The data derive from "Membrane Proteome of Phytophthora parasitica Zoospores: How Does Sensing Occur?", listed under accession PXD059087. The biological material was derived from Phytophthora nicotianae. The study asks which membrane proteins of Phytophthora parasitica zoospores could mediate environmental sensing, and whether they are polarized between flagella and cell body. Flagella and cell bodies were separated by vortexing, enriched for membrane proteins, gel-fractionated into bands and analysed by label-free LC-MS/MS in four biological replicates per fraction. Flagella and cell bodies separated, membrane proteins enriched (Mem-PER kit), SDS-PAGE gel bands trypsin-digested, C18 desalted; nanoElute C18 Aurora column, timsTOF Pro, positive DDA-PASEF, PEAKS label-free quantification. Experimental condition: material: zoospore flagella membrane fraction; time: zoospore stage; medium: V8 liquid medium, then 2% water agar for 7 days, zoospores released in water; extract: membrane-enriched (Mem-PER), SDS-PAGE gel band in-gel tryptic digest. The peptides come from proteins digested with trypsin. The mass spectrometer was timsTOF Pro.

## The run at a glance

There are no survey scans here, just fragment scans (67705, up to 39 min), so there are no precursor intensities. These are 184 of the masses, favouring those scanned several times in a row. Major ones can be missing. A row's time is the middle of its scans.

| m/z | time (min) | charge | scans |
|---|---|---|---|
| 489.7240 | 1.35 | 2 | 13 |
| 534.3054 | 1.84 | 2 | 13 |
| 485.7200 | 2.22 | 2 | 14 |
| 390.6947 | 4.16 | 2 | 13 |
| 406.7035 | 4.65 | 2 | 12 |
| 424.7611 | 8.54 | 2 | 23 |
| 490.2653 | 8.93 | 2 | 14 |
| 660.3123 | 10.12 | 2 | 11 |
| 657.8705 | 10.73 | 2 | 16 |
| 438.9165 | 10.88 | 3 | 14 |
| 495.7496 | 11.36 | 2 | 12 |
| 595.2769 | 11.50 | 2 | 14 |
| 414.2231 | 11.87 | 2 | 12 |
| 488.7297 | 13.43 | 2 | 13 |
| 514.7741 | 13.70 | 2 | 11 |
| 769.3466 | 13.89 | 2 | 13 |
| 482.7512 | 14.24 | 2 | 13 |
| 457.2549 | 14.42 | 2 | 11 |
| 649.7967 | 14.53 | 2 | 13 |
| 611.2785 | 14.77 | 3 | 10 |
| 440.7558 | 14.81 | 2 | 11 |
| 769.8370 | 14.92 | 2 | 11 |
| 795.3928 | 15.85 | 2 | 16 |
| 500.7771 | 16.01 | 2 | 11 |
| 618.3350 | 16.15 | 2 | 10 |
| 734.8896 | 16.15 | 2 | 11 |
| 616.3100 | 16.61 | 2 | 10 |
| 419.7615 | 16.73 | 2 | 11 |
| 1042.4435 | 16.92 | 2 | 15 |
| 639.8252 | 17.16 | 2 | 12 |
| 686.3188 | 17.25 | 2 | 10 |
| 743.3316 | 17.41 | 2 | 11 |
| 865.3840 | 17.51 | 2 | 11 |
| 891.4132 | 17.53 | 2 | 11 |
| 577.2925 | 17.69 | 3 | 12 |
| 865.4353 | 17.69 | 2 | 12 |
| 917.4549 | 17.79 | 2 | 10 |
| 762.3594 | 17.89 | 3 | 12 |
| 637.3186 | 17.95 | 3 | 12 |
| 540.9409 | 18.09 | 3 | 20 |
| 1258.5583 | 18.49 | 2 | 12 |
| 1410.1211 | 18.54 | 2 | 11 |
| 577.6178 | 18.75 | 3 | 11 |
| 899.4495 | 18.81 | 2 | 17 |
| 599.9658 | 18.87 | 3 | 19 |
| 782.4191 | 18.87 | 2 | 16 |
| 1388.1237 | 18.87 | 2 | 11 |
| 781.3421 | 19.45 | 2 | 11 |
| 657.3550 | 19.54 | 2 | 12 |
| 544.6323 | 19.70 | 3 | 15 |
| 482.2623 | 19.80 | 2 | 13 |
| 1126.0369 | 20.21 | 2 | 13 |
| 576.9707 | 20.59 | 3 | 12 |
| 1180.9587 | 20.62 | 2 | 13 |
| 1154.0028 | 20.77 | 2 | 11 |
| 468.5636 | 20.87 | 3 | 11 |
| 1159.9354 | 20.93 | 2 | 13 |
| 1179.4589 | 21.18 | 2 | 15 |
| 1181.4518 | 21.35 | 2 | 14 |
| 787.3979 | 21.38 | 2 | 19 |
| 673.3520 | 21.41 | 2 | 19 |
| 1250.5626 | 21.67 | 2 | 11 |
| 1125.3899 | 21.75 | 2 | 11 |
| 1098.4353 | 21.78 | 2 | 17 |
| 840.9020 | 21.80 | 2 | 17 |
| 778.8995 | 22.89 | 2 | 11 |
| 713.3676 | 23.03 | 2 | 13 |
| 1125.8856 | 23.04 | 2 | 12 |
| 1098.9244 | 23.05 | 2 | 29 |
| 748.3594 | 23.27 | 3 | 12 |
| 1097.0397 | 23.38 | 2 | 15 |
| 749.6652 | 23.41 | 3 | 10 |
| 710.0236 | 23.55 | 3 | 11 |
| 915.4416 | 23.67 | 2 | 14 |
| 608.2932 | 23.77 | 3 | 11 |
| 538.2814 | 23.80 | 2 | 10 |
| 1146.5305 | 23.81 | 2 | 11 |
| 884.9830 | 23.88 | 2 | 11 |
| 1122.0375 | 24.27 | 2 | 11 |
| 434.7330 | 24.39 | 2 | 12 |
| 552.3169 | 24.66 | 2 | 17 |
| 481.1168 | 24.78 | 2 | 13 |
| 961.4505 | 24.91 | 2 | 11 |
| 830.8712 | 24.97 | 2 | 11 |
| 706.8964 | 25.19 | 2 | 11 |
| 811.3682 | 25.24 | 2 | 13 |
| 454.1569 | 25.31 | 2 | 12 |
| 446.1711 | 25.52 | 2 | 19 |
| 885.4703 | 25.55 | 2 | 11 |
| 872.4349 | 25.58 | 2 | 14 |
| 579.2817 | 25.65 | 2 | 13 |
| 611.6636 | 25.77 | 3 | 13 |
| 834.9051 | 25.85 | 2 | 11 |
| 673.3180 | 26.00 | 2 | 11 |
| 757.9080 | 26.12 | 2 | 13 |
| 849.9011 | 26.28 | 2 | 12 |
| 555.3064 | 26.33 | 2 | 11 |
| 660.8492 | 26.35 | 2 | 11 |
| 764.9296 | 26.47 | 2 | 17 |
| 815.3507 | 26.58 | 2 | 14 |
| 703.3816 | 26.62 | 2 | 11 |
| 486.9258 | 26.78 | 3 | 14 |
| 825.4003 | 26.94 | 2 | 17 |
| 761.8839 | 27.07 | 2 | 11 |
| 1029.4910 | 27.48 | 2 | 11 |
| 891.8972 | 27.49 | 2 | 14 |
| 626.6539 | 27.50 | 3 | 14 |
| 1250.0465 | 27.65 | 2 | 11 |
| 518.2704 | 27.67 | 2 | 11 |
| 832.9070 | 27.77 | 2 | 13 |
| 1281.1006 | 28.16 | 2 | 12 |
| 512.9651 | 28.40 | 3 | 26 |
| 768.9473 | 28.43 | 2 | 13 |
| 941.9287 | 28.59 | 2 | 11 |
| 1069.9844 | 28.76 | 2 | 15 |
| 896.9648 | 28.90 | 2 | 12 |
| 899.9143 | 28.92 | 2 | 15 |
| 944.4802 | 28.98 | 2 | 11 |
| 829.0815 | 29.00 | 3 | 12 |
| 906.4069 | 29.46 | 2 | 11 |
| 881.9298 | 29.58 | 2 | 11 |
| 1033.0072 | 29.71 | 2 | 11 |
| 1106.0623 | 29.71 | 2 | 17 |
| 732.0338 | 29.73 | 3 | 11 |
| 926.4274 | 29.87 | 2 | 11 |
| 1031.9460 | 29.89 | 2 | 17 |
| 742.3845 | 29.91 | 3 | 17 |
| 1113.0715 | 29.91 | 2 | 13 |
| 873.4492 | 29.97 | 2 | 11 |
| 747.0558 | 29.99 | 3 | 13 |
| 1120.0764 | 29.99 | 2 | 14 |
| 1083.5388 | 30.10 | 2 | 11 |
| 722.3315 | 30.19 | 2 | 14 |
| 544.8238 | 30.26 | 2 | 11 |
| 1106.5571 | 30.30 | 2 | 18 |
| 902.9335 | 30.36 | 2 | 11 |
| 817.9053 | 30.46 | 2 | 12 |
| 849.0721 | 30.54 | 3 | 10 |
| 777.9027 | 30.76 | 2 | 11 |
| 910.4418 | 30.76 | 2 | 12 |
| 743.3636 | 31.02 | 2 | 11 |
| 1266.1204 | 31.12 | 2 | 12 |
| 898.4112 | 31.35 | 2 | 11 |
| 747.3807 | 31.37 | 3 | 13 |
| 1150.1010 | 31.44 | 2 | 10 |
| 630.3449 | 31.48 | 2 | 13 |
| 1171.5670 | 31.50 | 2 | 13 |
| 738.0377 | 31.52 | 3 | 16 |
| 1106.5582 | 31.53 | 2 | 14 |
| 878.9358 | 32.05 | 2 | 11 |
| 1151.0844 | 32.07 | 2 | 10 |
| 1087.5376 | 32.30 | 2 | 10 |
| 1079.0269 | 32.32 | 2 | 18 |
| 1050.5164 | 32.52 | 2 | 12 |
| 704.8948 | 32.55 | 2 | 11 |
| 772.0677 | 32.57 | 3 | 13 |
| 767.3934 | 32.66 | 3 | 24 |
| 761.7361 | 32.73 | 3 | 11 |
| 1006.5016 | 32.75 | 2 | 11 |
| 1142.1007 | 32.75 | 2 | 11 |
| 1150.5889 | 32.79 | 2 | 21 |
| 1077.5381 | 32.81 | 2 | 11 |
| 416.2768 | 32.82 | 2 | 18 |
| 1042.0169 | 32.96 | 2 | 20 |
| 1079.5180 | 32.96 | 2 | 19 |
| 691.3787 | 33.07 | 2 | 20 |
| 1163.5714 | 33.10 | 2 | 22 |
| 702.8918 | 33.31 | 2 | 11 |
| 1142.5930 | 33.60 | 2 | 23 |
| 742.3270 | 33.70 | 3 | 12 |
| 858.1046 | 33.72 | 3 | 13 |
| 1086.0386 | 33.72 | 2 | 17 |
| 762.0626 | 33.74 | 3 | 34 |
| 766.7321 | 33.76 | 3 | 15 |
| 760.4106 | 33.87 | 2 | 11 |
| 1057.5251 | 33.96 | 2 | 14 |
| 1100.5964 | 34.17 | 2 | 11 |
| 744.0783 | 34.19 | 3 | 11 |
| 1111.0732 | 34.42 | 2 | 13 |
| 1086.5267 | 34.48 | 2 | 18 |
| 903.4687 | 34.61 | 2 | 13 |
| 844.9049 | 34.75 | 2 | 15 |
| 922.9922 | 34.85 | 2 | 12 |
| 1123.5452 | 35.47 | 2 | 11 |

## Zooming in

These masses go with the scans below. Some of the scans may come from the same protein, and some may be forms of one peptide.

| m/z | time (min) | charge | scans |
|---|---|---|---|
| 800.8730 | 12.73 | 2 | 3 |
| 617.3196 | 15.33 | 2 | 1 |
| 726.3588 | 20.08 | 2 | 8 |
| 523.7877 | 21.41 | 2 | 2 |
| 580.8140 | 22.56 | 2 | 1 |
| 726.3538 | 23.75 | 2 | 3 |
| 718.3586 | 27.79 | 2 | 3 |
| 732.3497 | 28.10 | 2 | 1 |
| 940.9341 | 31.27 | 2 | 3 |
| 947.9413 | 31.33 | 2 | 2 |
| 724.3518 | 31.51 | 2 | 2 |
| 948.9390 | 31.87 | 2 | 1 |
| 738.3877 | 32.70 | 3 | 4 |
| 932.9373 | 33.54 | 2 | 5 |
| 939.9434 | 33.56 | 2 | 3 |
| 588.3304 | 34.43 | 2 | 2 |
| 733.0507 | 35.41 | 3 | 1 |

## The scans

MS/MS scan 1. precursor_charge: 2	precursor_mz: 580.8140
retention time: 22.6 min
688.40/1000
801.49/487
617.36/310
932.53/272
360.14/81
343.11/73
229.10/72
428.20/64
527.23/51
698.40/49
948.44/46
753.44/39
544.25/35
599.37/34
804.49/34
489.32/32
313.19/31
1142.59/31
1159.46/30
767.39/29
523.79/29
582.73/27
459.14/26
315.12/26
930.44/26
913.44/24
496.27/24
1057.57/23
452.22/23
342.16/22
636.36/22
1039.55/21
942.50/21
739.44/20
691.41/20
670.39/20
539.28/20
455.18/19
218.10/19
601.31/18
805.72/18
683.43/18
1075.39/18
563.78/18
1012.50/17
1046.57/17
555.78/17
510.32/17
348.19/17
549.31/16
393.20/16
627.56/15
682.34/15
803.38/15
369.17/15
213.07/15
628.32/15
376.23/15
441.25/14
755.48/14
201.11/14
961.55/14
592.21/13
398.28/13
Peak identities: y7 at 617.36, y8 at 688.40, y9 at 801.49, y10 at 932.53, y11 at 1046.57, y11^2 at 523.79, b2 at 229.10, b3 at 360.14, b5 at 544.25, y8-H2O at 670.39, b3-NH3 at 343.11, b5-NH3 at 527.23, b8-H2O at 767.39
Possible peptides:
1. NNMLAGALATGK (fairly confident)
Protein: Cortactin-binding protein 2 (AM588_10001853, A0A0W8CQL9)

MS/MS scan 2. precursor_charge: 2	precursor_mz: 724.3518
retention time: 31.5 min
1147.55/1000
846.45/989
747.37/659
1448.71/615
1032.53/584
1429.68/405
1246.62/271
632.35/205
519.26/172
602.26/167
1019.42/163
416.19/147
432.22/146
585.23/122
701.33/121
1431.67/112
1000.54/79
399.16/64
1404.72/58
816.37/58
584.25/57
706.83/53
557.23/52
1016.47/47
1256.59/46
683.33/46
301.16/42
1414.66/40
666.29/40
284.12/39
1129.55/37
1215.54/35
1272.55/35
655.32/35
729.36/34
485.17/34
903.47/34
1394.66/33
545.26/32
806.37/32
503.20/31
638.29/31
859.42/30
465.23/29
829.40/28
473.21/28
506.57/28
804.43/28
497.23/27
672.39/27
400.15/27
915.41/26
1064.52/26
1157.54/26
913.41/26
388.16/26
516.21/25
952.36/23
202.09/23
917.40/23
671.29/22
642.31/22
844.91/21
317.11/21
Peak identities: y5 at 519.26, y6 at 632.35, y7 at 747.37, y8 at 846.45, y9 at 1032.53, y10 at 1147.55, y11 at 1246.62, b5 at 602.26, b6 at 701.33, b7 at 816.37, b9 at 1016.47, y7-H2O at 729.36, y10-H2O at 1129.55, b3-NH3 at 284.12, b4-NH3 at 399.16, b5-H2O at 584.25, b5-NH3 at 585.23
Possible peptides:
1. SNVDWVDLSGPMK (confident)
Protein: Cortactin-binding protein 2 (AM588_10001853, A0A0W8CQL9)

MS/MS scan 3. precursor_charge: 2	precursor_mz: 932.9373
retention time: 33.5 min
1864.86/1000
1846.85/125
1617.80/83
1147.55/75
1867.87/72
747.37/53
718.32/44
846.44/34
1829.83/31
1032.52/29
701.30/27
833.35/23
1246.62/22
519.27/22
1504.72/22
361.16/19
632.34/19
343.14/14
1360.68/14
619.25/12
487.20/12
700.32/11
Compared with scan 2, the neutral mass is about 417.17 Da heavier. Recurring here: scan 2's y5, y6, y7, y8, y9, y10 and y11.
Peak identities: y5 at 519.27, y6 at 632.34, y7 at 747.37, y8 at 846.44, y9 at 1032.52, y10 at 1147.55, y11 at 1246.62, y12 at 1360.68, y14 at 1504.72, y15 at 1617.80, b3 at 361.16, b6 at 619.25, b7 at 718.32, b8 at 833.35, b3-H2O at 343.14, b5-H2O at 487.20, b7-H2O at 700.32, b7-NH3 at 701.30, prec at 1864.86
Possible peptides:
1. C[+57.0215]SIGSNVDWVDLSGPMK (confident)
Protein: Cortactin-binding protein 2 (AM588_10001853, A0A0W8CQL9)

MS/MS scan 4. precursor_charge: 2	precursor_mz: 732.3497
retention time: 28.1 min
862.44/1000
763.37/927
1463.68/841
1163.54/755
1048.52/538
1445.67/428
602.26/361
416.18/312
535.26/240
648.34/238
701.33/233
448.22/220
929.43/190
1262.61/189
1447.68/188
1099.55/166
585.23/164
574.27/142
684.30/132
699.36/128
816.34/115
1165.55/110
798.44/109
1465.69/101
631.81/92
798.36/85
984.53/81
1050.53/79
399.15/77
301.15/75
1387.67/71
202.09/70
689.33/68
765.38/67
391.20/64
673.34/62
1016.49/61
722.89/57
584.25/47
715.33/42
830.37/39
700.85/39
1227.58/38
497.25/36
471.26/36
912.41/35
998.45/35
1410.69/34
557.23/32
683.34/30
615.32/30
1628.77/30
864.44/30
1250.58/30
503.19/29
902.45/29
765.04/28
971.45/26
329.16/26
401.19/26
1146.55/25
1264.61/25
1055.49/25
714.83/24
Against scan 2, the neutral mass is about 16.00 Da heavier. Shared peaks include scan 2's b5 and b6. Shifted by that mass: that scan's y5 to 535.26, y6 to 648.34, y7 to 763.37, y8 to 862.44, y9 to 1048.52.
Peak identities: y3 at 391.20, y4 at 448.22, y5 at 535.26, y6 at 648.34, y7 at 763.37, y8 at 862.44, y9 at 1048.52, y10 at 1163.54, y11 at 1262.61, y11^2 at 631.81, b3 at 301.15, b4 at 416.18, b5 at 602.26, b6 at 701.33, b8 at 929.43, y7-CH4SO at 699.36, y8-CH4SO at 798.44, y10-CH4SO at 1099.55, b4-NH3 at 399.15, b5-H2O at 584.25, b5-NH3 at 585.23, b6-NH3 at 684.30, b8-NH3 at 912.41, b10-H2O at 1055.49, a5 at 574.27, a6 at 673.34, prec at 1463.68, internal VDW at 401.19
Possible peptides:
1. SNVDWVDLSGPM[+15.9949]K (fairly confident)
2. SNVDWVDLSGP[+15.9949]MK (doubtful)
Positional isomers that this scan does not fully resolve.
Protein: Cortactin-binding protein 2 (AM588_10001853, A0A0W8CQL9)

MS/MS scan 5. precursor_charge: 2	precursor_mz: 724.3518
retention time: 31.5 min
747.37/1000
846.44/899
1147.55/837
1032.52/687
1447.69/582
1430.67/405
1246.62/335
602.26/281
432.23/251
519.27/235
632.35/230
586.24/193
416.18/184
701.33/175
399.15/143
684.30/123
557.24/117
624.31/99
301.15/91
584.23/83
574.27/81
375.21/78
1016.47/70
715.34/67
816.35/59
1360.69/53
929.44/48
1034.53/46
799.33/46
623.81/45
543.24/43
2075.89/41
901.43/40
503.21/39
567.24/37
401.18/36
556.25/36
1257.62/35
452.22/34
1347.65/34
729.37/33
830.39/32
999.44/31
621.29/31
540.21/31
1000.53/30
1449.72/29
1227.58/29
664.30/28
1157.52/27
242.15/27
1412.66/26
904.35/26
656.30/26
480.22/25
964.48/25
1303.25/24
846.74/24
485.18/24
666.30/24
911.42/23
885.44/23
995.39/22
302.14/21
The same precursor as scan 2 and at about the same time. Shared peaks include that scan's b9, y5, y6, y7, y8, y9, y10 and y11.
Peak identities: y3 at 375.21, y4 at 432.23, y5 at 519.27, y6 at 632.35, y7 at 747.37, y8 at 846.44, y9 at 1032.52, y10 at 1147.55, y11 at 1246.62, y11^2 at 623.81, b3 at 301.15, b4 at 416.18, b5 at 602.26, b6 at 701.33, b7 at 816.35, b8 at 929.44, b9 at 1016.47, y7-H2O at 729.37, b4-NH3 at 399.15, b6-NH3 at 684.30, b7-NH3 at 799.33, b8-H2O at 911.42, b9-NH3 at 999.44, a5 at 574.27, prec-H2O^2 at 715.34, prec at 1447.69, internal VDW at 401.18
Possible peptides:
1. SNVDWVDLSGPMK (confident)
Protein: Cortactin-binding protein 2 (AM588_10001853, A0A0W8CQL9)

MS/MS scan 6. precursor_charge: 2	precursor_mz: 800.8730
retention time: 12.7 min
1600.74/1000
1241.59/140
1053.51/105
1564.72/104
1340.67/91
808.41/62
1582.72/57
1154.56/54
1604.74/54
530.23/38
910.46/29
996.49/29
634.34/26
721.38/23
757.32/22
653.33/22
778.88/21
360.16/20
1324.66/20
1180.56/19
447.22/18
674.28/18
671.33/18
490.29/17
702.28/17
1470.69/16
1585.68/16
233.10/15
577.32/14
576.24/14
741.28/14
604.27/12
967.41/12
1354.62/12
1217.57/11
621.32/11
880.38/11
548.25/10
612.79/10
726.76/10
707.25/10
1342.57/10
Peak identities: y4 at 490.29, y5 at 577.32, y6 at 634.34, y7 at 721.38, y8 at 808.41, y10 at 996.49, y11 at 1053.51, y12 at 1154.56, y13 at 1241.59, y14 at 1340.67, b3 at 360.16, b5 at 548.25, b9 at 880.38, b10 at 967.41, y13-NH3^2 at 612.79, b5-H2O at 530.23, b7-H2O at 674.28, a2 at 233.10, prec at 1600.74
Possible peptides:
1. MEVSTGSTSSGSTEIK (confident)
Protein: Cortactin-binding protein 2 (AM588_10001853, A0A0W8CQL9)

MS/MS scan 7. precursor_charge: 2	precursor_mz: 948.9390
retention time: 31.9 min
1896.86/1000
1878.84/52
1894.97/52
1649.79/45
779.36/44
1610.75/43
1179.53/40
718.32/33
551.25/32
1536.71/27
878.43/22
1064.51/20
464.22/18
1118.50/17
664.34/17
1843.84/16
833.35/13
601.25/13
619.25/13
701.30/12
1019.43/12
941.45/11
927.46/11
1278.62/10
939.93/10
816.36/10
Compared with scan 3, this peptide measures about 32.00 Da heavier. Recurring here: that scan's b6, b7 and b8. Moved by the same mass: that scan's y6 to 664.34, y7 to 779.36, y8 to 878.43, y9 to 1064.51, y10 to 1179.53.
Peak identities: y4 at 464.22, y5 at 551.25, y6 at 664.34, y7 at 779.36, y8 at 878.43, y9 at 1064.51, y10 at 1179.53, y11 at 1278.62, y14 at 1536.71, y15 at 1649.79, b6 at 619.25, b7 at 718.32, b8 at 833.35, b9 at 1019.43, b10 at 1118.50, b6-H2O at 601.25, b7-NH3 at 701.30, prec-H2O^2 at 939.93, prec at 1896.86
Possible peptides:
1. C[+57.0215]SIGSNVDWVDLSGP[+15.9949]M[+15.9949]K (leaning)
Protein: Cortactin-binding protein 2 (AM588_10001853, A0A0W8CQL9), if the peptide is right

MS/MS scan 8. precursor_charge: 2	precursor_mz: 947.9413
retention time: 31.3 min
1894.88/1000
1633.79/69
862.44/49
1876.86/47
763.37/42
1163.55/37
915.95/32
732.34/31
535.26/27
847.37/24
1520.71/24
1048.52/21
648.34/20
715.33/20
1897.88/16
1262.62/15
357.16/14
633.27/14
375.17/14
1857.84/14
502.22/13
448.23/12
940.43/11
Relative to scan 4, this peptide measures about 431.18 Da heavier. Recurring here: that scan's y4, y5, y6, y7, y8, y9, y10 and y11. Moved by the same mass: that scan's b3 to 732.34 (b7 here), b4 to 847.37 (b8 here).
Peak identities: y4 at 448.23, y5 at 535.26, y6 at 648.34, y7 at 763.37, y8 at 862.44, y9 at 1048.52, y10 at 1163.55, y11 at 1262.62, y14 at 1520.71, y15 at 1633.79, b3 at 375.17, b6 at 633.27, b7 at 732.34, b8 at 847.37, b3-H2O at 357.16, prec-CH4SO^2 at 915.95, prec at 1894.88
Possible peptides:
1. C[+71.0371]SIGSNVDWVDLSGPM[+15.9949]K (leaning)
Protein: Cortactin-binding protein 2 (AM588_10001853, A0A0W8CQL9), if the peptide is right

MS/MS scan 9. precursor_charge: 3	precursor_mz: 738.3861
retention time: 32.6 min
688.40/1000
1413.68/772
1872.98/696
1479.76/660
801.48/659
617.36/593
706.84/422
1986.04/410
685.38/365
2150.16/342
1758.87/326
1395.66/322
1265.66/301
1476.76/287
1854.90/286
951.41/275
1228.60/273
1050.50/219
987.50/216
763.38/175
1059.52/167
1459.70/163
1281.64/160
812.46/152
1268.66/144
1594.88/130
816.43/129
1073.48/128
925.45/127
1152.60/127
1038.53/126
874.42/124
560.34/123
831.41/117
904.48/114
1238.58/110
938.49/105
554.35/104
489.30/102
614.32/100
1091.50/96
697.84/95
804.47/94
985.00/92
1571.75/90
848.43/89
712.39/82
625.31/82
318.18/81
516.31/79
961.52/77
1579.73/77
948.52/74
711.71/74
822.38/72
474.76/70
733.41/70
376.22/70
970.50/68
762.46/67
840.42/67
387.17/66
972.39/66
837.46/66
Relative to scan 1, this peptide measures about 1052.52 Da heavier. Recurring here: that scan's y7, y8 and y9.
Peak identities: y4 at 376.22, y5 at 489.30, y6 at 560.34, y7 at 617.36, y8 at 688.40, y9 at 801.48, y10 at 948.52, y10^2 at 474.76, y18 at 1758.87, b5 at 554.35, b7 at 762.46, b13^2 at 706.84, b14^2 at 763.38, y16-NH3 at 1571.75, y19-NH3 at 1854.90, b13-NH3 at 1395.66, b13-H2O^2 at 697.84
Possible peptides:
1. DLIIVAHSMGNNM[+15.9949]LAGALATGK (leaning)
2. DLIIVAHSM[+15.9949]GNNMLAGALATGK (doubtful)
Positional isomers that this scan does not fully resolve.
Protein: Cortactin-binding protein 2 (AM588_10001853, A0A0W8CQL9)

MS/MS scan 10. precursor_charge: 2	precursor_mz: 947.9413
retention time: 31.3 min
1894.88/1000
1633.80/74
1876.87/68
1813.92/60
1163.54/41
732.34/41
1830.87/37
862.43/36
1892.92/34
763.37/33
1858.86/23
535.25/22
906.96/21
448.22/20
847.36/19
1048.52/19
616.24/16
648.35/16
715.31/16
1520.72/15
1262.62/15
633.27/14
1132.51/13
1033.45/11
Against scan 4, the neutral mass is about 431.18 Da heavier. The peaks in common include that scan's y4, y5, y6, y7, y8, y9, y10 and y11. Moved by the same mass: scan 4's b3 to 732.34 (b7 here), b4 to 847.36 (b8 here), b5 to 1033.45 (b9 here), b6 to 1132.51 (b10 here).
Peak identities: y4 at 448.22, y5 at 535.25, y6 at 648.35, y7 at 763.37, y8 at 862.43, y9 at 1048.52, y10 at 1163.54, y11 at 1262.62, y14 at 1520.72, y15 at 1633.80, b6 at 633.27, b7 at 732.34, b8 at 847.36, b9 at 1033.45, b10 at 1132.51, b6-NH3 at 616.24, b7-NH3 at 715.31, prec at 1894.88
Possible peptides:
1. C[+71.0371]SIGSNVDWVDLSGPM[+15.9949]K (leaning)
Protein: Cortactin-binding protein 2 (AM588_10001853, A0A0W8CQL9), if the peptide is right

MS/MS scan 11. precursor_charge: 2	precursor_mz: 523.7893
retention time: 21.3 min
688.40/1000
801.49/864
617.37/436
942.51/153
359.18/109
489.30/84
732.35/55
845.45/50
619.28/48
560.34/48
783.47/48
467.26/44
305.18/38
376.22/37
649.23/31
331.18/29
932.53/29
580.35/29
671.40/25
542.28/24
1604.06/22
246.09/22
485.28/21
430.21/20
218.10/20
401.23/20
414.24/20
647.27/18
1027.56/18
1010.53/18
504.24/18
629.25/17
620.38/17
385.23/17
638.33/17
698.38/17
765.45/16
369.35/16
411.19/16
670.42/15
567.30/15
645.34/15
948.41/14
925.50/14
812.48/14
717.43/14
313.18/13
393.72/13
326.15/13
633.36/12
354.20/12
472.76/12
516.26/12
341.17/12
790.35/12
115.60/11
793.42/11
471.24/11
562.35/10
Against scan 1, this peptide measures about 114.05 Da lighter. Recurring here: that scan's y7, y8, y9 and y10. Moved by the same mass: scan 1's b3 to 246.09 (b2 here), b5 to 430.21 (b4 here).
Peak identities: y3 at 305.18, y4 at 376.22, y5 at 489.30, y6 at 560.34, y7 at 617.37, y8 at 688.40, y9 at 801.49, y10 at 932.53, b2 at 246.09, b3 at 359.18, b4 at 430.21, y9-H2O at 783.47, b3-H2O at 341.17, a2 at 218.10, a3 at 331.18
Possible peptides:
1. NMLAGALATGK (confident)
Protein: Cortactin-binding protein 2 (AM588_10001853, A0A0W8CQL9)

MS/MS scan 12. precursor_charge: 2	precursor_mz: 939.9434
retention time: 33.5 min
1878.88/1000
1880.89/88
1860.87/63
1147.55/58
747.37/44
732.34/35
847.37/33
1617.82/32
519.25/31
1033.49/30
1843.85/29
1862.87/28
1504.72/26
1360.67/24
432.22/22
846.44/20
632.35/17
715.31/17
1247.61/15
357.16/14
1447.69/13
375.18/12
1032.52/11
Compared with scan 3, the neutral mass is about 14.01 Da heavier. Shared peaks include scan 3's y6, y7, y8, y9, y10, y12 and y14. Shifted by that mass: scan 3's b7 to 732.34, b8 to 847.37.
Peak identities: y6 at 632.35, y7 at 747.37, y8 at 846.44, y9 at 1032.52, y10 at 1147.55, y12 at 1360.67, y13 at 1447.69, y14 at 1504.72, b7 at 732.34, b8 at 847.37, b3-H2O at 357.16, b7-NH3 at 715.31, prec at 1878.88
Possible peptides:
1. C[+71.0371]SIGSNVDWVDLSGPMK (leaning)
Protein: Cortactin-binding protein 2 (AM588_10001853, A0A0W8CQL9), if the peptide is right

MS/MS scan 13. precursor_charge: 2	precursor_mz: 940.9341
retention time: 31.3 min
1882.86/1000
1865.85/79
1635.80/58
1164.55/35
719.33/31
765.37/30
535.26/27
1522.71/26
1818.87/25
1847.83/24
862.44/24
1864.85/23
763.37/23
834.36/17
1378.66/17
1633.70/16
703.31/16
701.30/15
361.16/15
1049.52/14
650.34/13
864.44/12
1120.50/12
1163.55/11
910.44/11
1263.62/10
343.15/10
Relative to scan 3, the neutral mass is about 15.99 Da heavier. Shared peaks include that scan's b3. Moved by the same mass: scan 3's y5 to 535.26, y7 to 763.37, y8 to 862.44, y10 to 1163.55.
Peak identities: y5 at 535.26, y7 at 763.37, y8 at 862.44, y10 at 1163.55, b3 at 361.16, b3-H2O at 343.15, b7-NH3 at 701.30
Possible peptides:
1. C[+57.0215]SIGSNVDWVDLSGPM[+15.9949]K (fairly confident)
Protein: Cortactin-binding protein 2 (AM588_10001853, A0A0W8CQL9)

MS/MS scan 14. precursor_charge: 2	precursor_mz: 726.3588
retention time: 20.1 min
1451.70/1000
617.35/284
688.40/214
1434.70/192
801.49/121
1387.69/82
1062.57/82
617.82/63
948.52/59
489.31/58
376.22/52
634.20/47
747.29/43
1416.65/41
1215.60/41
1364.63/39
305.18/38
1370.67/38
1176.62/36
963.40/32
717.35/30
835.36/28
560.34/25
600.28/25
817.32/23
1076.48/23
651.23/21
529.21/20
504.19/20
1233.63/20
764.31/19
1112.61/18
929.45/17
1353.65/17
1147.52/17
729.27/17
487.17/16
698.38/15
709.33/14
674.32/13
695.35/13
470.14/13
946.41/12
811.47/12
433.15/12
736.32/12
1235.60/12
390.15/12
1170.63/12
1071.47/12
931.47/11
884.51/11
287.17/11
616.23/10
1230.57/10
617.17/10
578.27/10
Compared with scan 1, this peptide measures about 291.09 Da heavier. Recurring here: scan 1's y8 and y9. Moved by the same mass: that scan's b3 to 651.23 (b6 here), b5 to 835.36 (b8 here).
Peak identities: y3 at 305.18, y4 at 376.22, y5 at 489.31, y6 at 560.34, y8 at 688.40, y9 at 801.49, y10 at 948.52, y11 at 1062.57, y12 at 1176.62, y13 at 1233.63, b4 at 390.15, b5 at 504.19, b6 at 651.23, b7 at 764.31, b8 at 835.36, b10 at 963.40, b11 at 1076.48, b12 at 1147.52, y3-H2O at 287.17, y12-CH4SO at 1112.61, y13-H2O at 1215.60, y14-NH3^2 at 674.32, b5-NH3 at 487.17, b6-NH3 at 634.20, b7-NH3 at 747.29, b8-H2O at 817.32, b13-H2O at 1230.57, a7 at 736.32, prec-H2O^2 at 717.35, prec at 1451.70, internal GNNM[+15.9949] at 433.15
Possible peptides:
1. SMGNNM[+15.9949]LAGALATGK (confident)
Protein: Cortactin-binding protein 2 (AM588_10001853, A0A0W8CQL9)

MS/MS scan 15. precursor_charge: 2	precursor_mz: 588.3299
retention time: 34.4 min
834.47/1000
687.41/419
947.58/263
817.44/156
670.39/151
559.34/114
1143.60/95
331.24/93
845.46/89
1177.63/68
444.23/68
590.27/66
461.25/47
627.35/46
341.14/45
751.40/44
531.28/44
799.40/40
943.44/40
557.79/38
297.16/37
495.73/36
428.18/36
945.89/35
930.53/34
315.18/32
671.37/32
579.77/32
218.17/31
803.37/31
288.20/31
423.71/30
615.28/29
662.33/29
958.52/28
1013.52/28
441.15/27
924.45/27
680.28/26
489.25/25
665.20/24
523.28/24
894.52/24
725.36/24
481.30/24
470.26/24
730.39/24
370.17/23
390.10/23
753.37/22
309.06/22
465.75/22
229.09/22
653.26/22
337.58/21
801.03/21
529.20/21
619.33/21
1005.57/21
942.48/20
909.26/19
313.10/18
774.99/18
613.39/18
Peak identities: y3 at 331.24, y5 at 559.34, y6 at 687.41, y7 at 834.47, b3 at 229.09, b5 at 489.25, y8-NH3 at 930.53, internal QDIL at 470.26
Possible peptides:
1. GGNLFQDILAK (confident)
Protein: Cortactin-binding protein 2 (AM588_10001853, A0A0W8CQL9)

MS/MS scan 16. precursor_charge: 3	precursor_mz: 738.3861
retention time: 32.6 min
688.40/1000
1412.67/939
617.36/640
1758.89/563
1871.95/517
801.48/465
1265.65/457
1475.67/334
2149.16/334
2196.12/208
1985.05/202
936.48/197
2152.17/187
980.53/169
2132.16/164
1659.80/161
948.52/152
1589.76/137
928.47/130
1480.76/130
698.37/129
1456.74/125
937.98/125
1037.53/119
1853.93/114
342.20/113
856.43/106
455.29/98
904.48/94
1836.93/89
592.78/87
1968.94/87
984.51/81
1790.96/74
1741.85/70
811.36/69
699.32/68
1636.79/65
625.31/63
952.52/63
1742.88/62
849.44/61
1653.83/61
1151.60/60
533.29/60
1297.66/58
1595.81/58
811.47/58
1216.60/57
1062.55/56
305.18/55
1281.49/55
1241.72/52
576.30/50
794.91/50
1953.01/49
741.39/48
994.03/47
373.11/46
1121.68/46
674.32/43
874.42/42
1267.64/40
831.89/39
Compared with scan 14, this peptide measures about 761.43 Da heavier. Recurring here: that scan's y3, y8, y9, y10 and y11. Moved by the same mass: that scan's b4 to 1151.60 (b11 here), b6 to 1412.67 (b13 here).
Peak identities: y3 at 305.18, y7 at 617.36, y8 at 688.40, y9 at 801.48, y10 at 948.52, y11 at 1062.55, y17 at 1659.80, y18 at 1758.89, y19 at 1871.95, y19^2 at 936.48, y20 at 1985.05, b3 at 342.20, b4 at 455.29, b9 at 980.53, b10 at 1037.53, b11 at 1151.60, b11^2 at 576.30, b12 at 1265.65, b13 at 1412.67, b16 at 1653.83, y13-NH3 at 1216.60, y14-NH3^2 at 674.32, y17-CH4SO at 1595.81, y18-NH3 at 1741.85, y19-H2O at 1853.93, y19-CH4SO^2 at 904.48, y20-NH3^2 at 984.51, b16-NH3 at 1636.79
Possible peptides:
1. DLIIVAHSMGNNM[+15.9949]LAGALATGK (confident)
Protein: Cortactin-binding protein 2 (AM588_10001853, A0A0W8CQL9)

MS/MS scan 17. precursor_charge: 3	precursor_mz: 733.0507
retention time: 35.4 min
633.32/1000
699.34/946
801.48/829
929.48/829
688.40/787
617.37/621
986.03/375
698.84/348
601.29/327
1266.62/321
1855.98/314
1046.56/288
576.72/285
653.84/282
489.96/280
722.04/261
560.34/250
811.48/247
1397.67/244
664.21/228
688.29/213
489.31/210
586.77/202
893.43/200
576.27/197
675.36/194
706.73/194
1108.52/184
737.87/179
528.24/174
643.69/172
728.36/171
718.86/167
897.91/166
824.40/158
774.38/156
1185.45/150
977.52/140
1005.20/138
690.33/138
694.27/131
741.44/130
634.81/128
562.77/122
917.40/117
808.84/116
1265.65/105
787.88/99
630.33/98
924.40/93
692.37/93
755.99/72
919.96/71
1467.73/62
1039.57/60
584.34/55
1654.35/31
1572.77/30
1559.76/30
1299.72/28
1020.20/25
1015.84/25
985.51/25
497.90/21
Compared with scan 16, this peptide measures about 16.01 Da lighter. Shared peaks include scan 16's b12, y7, y8 and y9. Moved by the same mass: that scan's y11 to 1046.56, y19 to 1855.98.
Peak identities: y5 at 489.31, y6 at 560.34, y7 at 617.37, y8 at 688.40, y9 at 801.48, y11 at 1046.56, y16 at 1572.77, y19 at 1855.98, b12 at 1265.65, b12^2 at 633.32, b13^2 at 698.84, y19-NH3^2 at 919.96, b13-NH3^2 at 690.33
Possible peptides:
1. DLIIVAHSMGNNMLAGALATGK (fairly confident)
Protein: Cortactin-binding protein 2 (AM588_10001853, A0A0W8CQL9)

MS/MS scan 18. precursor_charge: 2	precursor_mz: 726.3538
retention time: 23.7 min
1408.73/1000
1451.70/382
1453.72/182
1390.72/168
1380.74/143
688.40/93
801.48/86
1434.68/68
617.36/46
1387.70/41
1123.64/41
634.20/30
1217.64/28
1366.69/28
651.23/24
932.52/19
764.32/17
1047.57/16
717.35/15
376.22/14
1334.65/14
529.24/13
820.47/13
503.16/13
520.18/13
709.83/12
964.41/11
The same precursor as scan 14, but 4 min later. A modification may sit on another residue here, which would move the fragments between the two sites. The peaks in common include that scan's b6, b7, y4, y8 and y9.
Peak identities: y4 at 376.22, y7 at 617.36, y8 at 688.40, y9 at 801.48, y10 at 932.52, y13 at 1217.64, b5 at 520.18, b6 at 651.23, b7 at 764.32, b5-NH3 at 503.16, b6-NH3 at 634.20, prec-H2O^2 at 717.35, prec at 1451.70
Possible peptides:
1. SM[+15.9949]GNNMLAGALATGK (fairly confident)
Protein: Cortactin-binding protein 2 (AM588_10001853, A0A0W8CQL9)

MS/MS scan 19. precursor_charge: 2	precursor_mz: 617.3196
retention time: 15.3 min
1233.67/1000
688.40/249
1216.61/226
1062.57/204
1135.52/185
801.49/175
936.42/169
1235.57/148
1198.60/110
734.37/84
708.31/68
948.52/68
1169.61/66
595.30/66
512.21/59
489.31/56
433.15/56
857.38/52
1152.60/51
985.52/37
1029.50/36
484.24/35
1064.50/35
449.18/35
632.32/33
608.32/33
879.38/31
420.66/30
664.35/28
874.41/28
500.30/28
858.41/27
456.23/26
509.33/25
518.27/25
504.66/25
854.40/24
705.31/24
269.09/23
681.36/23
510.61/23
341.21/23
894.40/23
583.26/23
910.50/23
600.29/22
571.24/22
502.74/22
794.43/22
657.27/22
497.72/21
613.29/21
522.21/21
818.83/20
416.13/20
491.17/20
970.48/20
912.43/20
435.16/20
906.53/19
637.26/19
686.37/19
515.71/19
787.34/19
Relative to scan 18, this peptide measures about 218.07 Da lighter. Recurring here: scan 18's y8 and y9. Moved by the same mass: that scan's b6 to 433.15 (b4 here).
Peak identities: y5 at 489.31, y8 at 688.40, y9 at 801.49, y10 at 948.52, y11 at 1062.57, b4 at 433.15, b9 at 858.41, b3-NH3 at 269.09, b4-NH3 at 416.13, b7-NH3 at 657.27, b10-NH3 at 912.43, prec-H2O^2 at 608.32
Possible peptides:
1. GNNM[+15.9949]LAGALATGK (confident)
Protein: Cortactin-binding protein 2 (AM588_10001853, A0A0W8CQL9)

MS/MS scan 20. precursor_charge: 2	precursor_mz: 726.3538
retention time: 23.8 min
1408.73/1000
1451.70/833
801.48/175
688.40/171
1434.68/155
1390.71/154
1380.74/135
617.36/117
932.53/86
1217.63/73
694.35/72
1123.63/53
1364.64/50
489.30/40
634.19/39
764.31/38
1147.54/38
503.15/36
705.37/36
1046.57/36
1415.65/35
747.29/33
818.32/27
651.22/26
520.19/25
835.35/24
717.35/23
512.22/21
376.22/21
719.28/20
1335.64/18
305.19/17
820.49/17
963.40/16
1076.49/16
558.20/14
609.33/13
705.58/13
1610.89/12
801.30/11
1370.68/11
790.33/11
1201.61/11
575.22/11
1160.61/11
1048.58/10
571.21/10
The same precursor as scan 18 and at about the same time. The peaks in common include that scan's b6, b7, y4, y7, y8, y9, y10 and y13.
Peak identities: y3 at 305.19, y4 at 376.22, y5 at 489.30, y7 at 617.36, y8 at 688.40, y9 at 801.48, y10 at 932.53, y11 at 1046.57, y12 at 1160.61, y13 at 1217.63, y13^2 at 609.33, b5 at 520.19, b6 at 651.22, b7 at 764.31, b8 at 835.35, b10 at 963.40, b11 at 1076.49, b12 at 1147.54, b5-NH3 at 503.15, b6-NH3 at 634.19, b7-NH3 at 747.29, b8-NH3 at 818.32, prec-CH4SO^2 at 694.35, prec-H2O^2 at 717.35, prec at 1451.70
Possible peptides:
1. SM[+15.9949]GNNMLAGALATGK (confident)
Protein: Cortactin-binding protein 2 (AM588_10001853, A0A0W8CQL9)

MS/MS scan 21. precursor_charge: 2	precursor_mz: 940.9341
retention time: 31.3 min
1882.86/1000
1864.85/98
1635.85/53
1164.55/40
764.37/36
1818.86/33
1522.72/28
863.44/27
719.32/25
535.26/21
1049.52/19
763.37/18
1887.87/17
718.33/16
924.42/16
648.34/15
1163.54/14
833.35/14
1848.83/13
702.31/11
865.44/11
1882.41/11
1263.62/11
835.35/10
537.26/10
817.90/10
The same precursor as scan 13 and at about the same time. The peaks in common include scan 13's y5, y7 and y10.
Peak identities: y5 at 535.26, y6 at 648.34, y7 at 763.37, y10 at 1163.54, b7 at 718.33, b8 at 833.35
Possible peptides:
1. C[+57.0215]SIGSNVDWVDLSGPM[+15.9949]K (fairly confident)
Protein: Cortactin-binding protein 2 (AM588_10001853, A0A0W8CQL9)

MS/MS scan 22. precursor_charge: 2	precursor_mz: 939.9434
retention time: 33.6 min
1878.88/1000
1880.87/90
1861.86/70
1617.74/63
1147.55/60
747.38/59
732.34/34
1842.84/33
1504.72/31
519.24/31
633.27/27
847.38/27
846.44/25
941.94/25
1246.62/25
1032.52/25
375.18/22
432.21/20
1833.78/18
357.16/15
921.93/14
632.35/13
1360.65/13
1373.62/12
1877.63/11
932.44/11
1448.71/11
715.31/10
Against scan 3, the neutral mass is about 14.01 Da heavier. The peaks in common include scan 3's y6, y7, y8, y9, y10, y11, y12 and y14. Moved by the same mass: scan 3's b6 to 633.27, b7 to 732.34.
Peak identities: y6 at 632.35, y7 at 747.38, y8 at 846.44, y9 at 1032.52, y10 at 1147.55, y11 at 1246.62, y12 at 1360.65, y14 at 1504.72, b6 at 633.27, b7 at 732.34, b3-H2O at 357.16, b7-NH3 at 715.31, prec at 1878.88
Possible peptides:
1. C[+71.0371]SIGSNVDWVDLSGPMK (leaning)
Protein: Cortactin-binding protein 2 (AM588_10001853, A0A0W8CQL9), if the peptide is right

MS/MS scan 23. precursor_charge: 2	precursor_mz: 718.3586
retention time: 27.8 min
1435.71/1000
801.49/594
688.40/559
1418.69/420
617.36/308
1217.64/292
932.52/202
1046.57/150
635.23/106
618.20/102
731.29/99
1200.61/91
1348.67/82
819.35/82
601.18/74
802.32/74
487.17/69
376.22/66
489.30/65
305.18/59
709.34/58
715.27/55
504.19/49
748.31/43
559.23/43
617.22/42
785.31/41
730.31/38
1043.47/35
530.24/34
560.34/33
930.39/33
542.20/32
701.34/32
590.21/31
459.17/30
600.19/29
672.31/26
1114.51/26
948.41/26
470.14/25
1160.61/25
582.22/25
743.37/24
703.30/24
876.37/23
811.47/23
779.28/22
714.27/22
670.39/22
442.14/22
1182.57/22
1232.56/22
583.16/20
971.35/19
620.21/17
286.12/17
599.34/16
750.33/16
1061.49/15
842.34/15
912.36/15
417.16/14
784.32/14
Compared with scan 18, the neutral mass is about 15.99 Da lighter. Shared peaks include scan 18's y4, y7, y8, y9, y10 and y13. Moved by the same mass: scan 18's b5 to 504.19, b6 to 635.23, b7 to 748.31.
Peak identities: y3 at 305.18, y4 at 376.22, y5 at 489.30, y6 at 560.34, y7 at 617.36, y8 at 688.40, y9 at 801.49, y10 at 932.52, y11 at 1046.57, y12 at 1160.61, y13 at 1217.64, y14 at 1348.67, b5 at 504.19, b6 at 635.23, b7 at 748.31, b8 at 819.35, b9 at 876.37, b13 at 1232.56, y7-H2O at 599.34, y8-H2O at 670.39, y13-NH3 at 1200.61, b5-NH3 at 487.17, b6-H2O at 617.22, b6-NH3 at 618.20, b7-H2O at 730.31, b7-NH3 at 731.29, b8-NH3 at 802.32, b10-NH3 at 930.39, b11-NH3 at 1043.47, b12-NH3 at 1114.51, prec-H2O^2 at 709.34, prec at 1435.71, internal GNN at 286.12, internal MGNN at 417.16
Possible peptides:
1. SMGNNMLAGALATGK (confident)
Protein: Cortactin-binding protein 2 (AM588_10001853, A0A0W8CQL9)

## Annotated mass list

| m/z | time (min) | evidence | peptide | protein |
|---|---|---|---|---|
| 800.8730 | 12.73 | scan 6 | MEVSTGSTSSGSTEIK | Cortactin-binding protein 2 (A0A0W8CQL9) |
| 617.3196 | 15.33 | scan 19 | GNNM[+15.9949]LAGALATGK | Cortactin-binding protein 2 (A0A0W8CQL9) |
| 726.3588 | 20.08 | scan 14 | SMGNNM[+15.9949]LAGALATGK | Cortactin-binding protein 2 (A0A0W8CQL9) |
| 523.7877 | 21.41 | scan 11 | NMLAGALATGK | Cortactin-binding protein 2 (A0A0W8CQL9) |
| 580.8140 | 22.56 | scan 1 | NNMLAGALATGK | Cortactin-binding protein 2 (A0A0W8CQL9) |
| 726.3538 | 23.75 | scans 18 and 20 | SM[+15.9949]GNNMLAGALATGK | Cortactin-binding protein 2 (A0A0W8CQL9) |
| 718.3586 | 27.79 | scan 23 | SMGNNMLAGALATGK | Cortactin-binding protein 2 (A0A0W8CQL9) |
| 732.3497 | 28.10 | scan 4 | SNVDWVDLSGPM[+15.9949]K (site uncertain) | Cortactin-binding protein 2 (A0A0W8CQL9) |
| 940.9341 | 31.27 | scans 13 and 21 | C[+57.0215]SIGSNVDWVDLSGPM[+15.9949]K | Cortactin-binding protein 2 (A0A0W8CQL9) |
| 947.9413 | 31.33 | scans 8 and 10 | C[+71.0371]SIGSNVDWVDLSGPM[+15.9949]K (uncertain) | Cortactin-binding protein 2 (A0A0W8CQL9), if the peptide is right |
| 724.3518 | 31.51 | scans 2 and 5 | SNVDWVDLSGPMK | Cortactin-binding protein 2 (A0A0W8CQL9) |
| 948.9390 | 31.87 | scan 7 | C[+57.0215]SIGSNVDWVDLSGP[+15.9949]M[+15.9949]K (uncertain) | Cortactin-binding protein 2 (A0A0W8CQL9), if the peptide is right |
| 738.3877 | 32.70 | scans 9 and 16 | DLIIVAHSMGNNM[+15.9949]LAGALATGK | Cortactin-binding protein 2 (A0A0W8CQL9) |
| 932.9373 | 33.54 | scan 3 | C[+57.0215]SIGSNVDWVDLSGPMK | Cortactin-binding protein 2 (A0A0W8CQL9) |
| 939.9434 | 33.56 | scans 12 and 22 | C[+71.0371]SIGSNVDWVDLSGPMK (uncertain) | Cortactin-binding protein 2 (A0A0W8CQL9), if the peptide is right |
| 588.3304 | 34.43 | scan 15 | GGNLFQDILAK | Cortactin-binding protein 2 (A0A0W8CQL9) |
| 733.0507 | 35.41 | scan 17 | DLIIVAHSMGNNMLAGALATGK | Cortactin-binding protein 2 (A0A0W8CQL9) |

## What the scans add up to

- Scans 1, 2, 3, 4, 5, 6, 9, 11, 13, 14, 15, 16, 17, 18, 19, 20, 21 and 23: 9 peptides of Cortactin-binding protein 2 (AM588_10001853, A0A0W8CQL9). These scans cover residues 619-673 and 687-697 of its 782 residues. Scans 7, 8, 10, 12 and 22 may belong here too.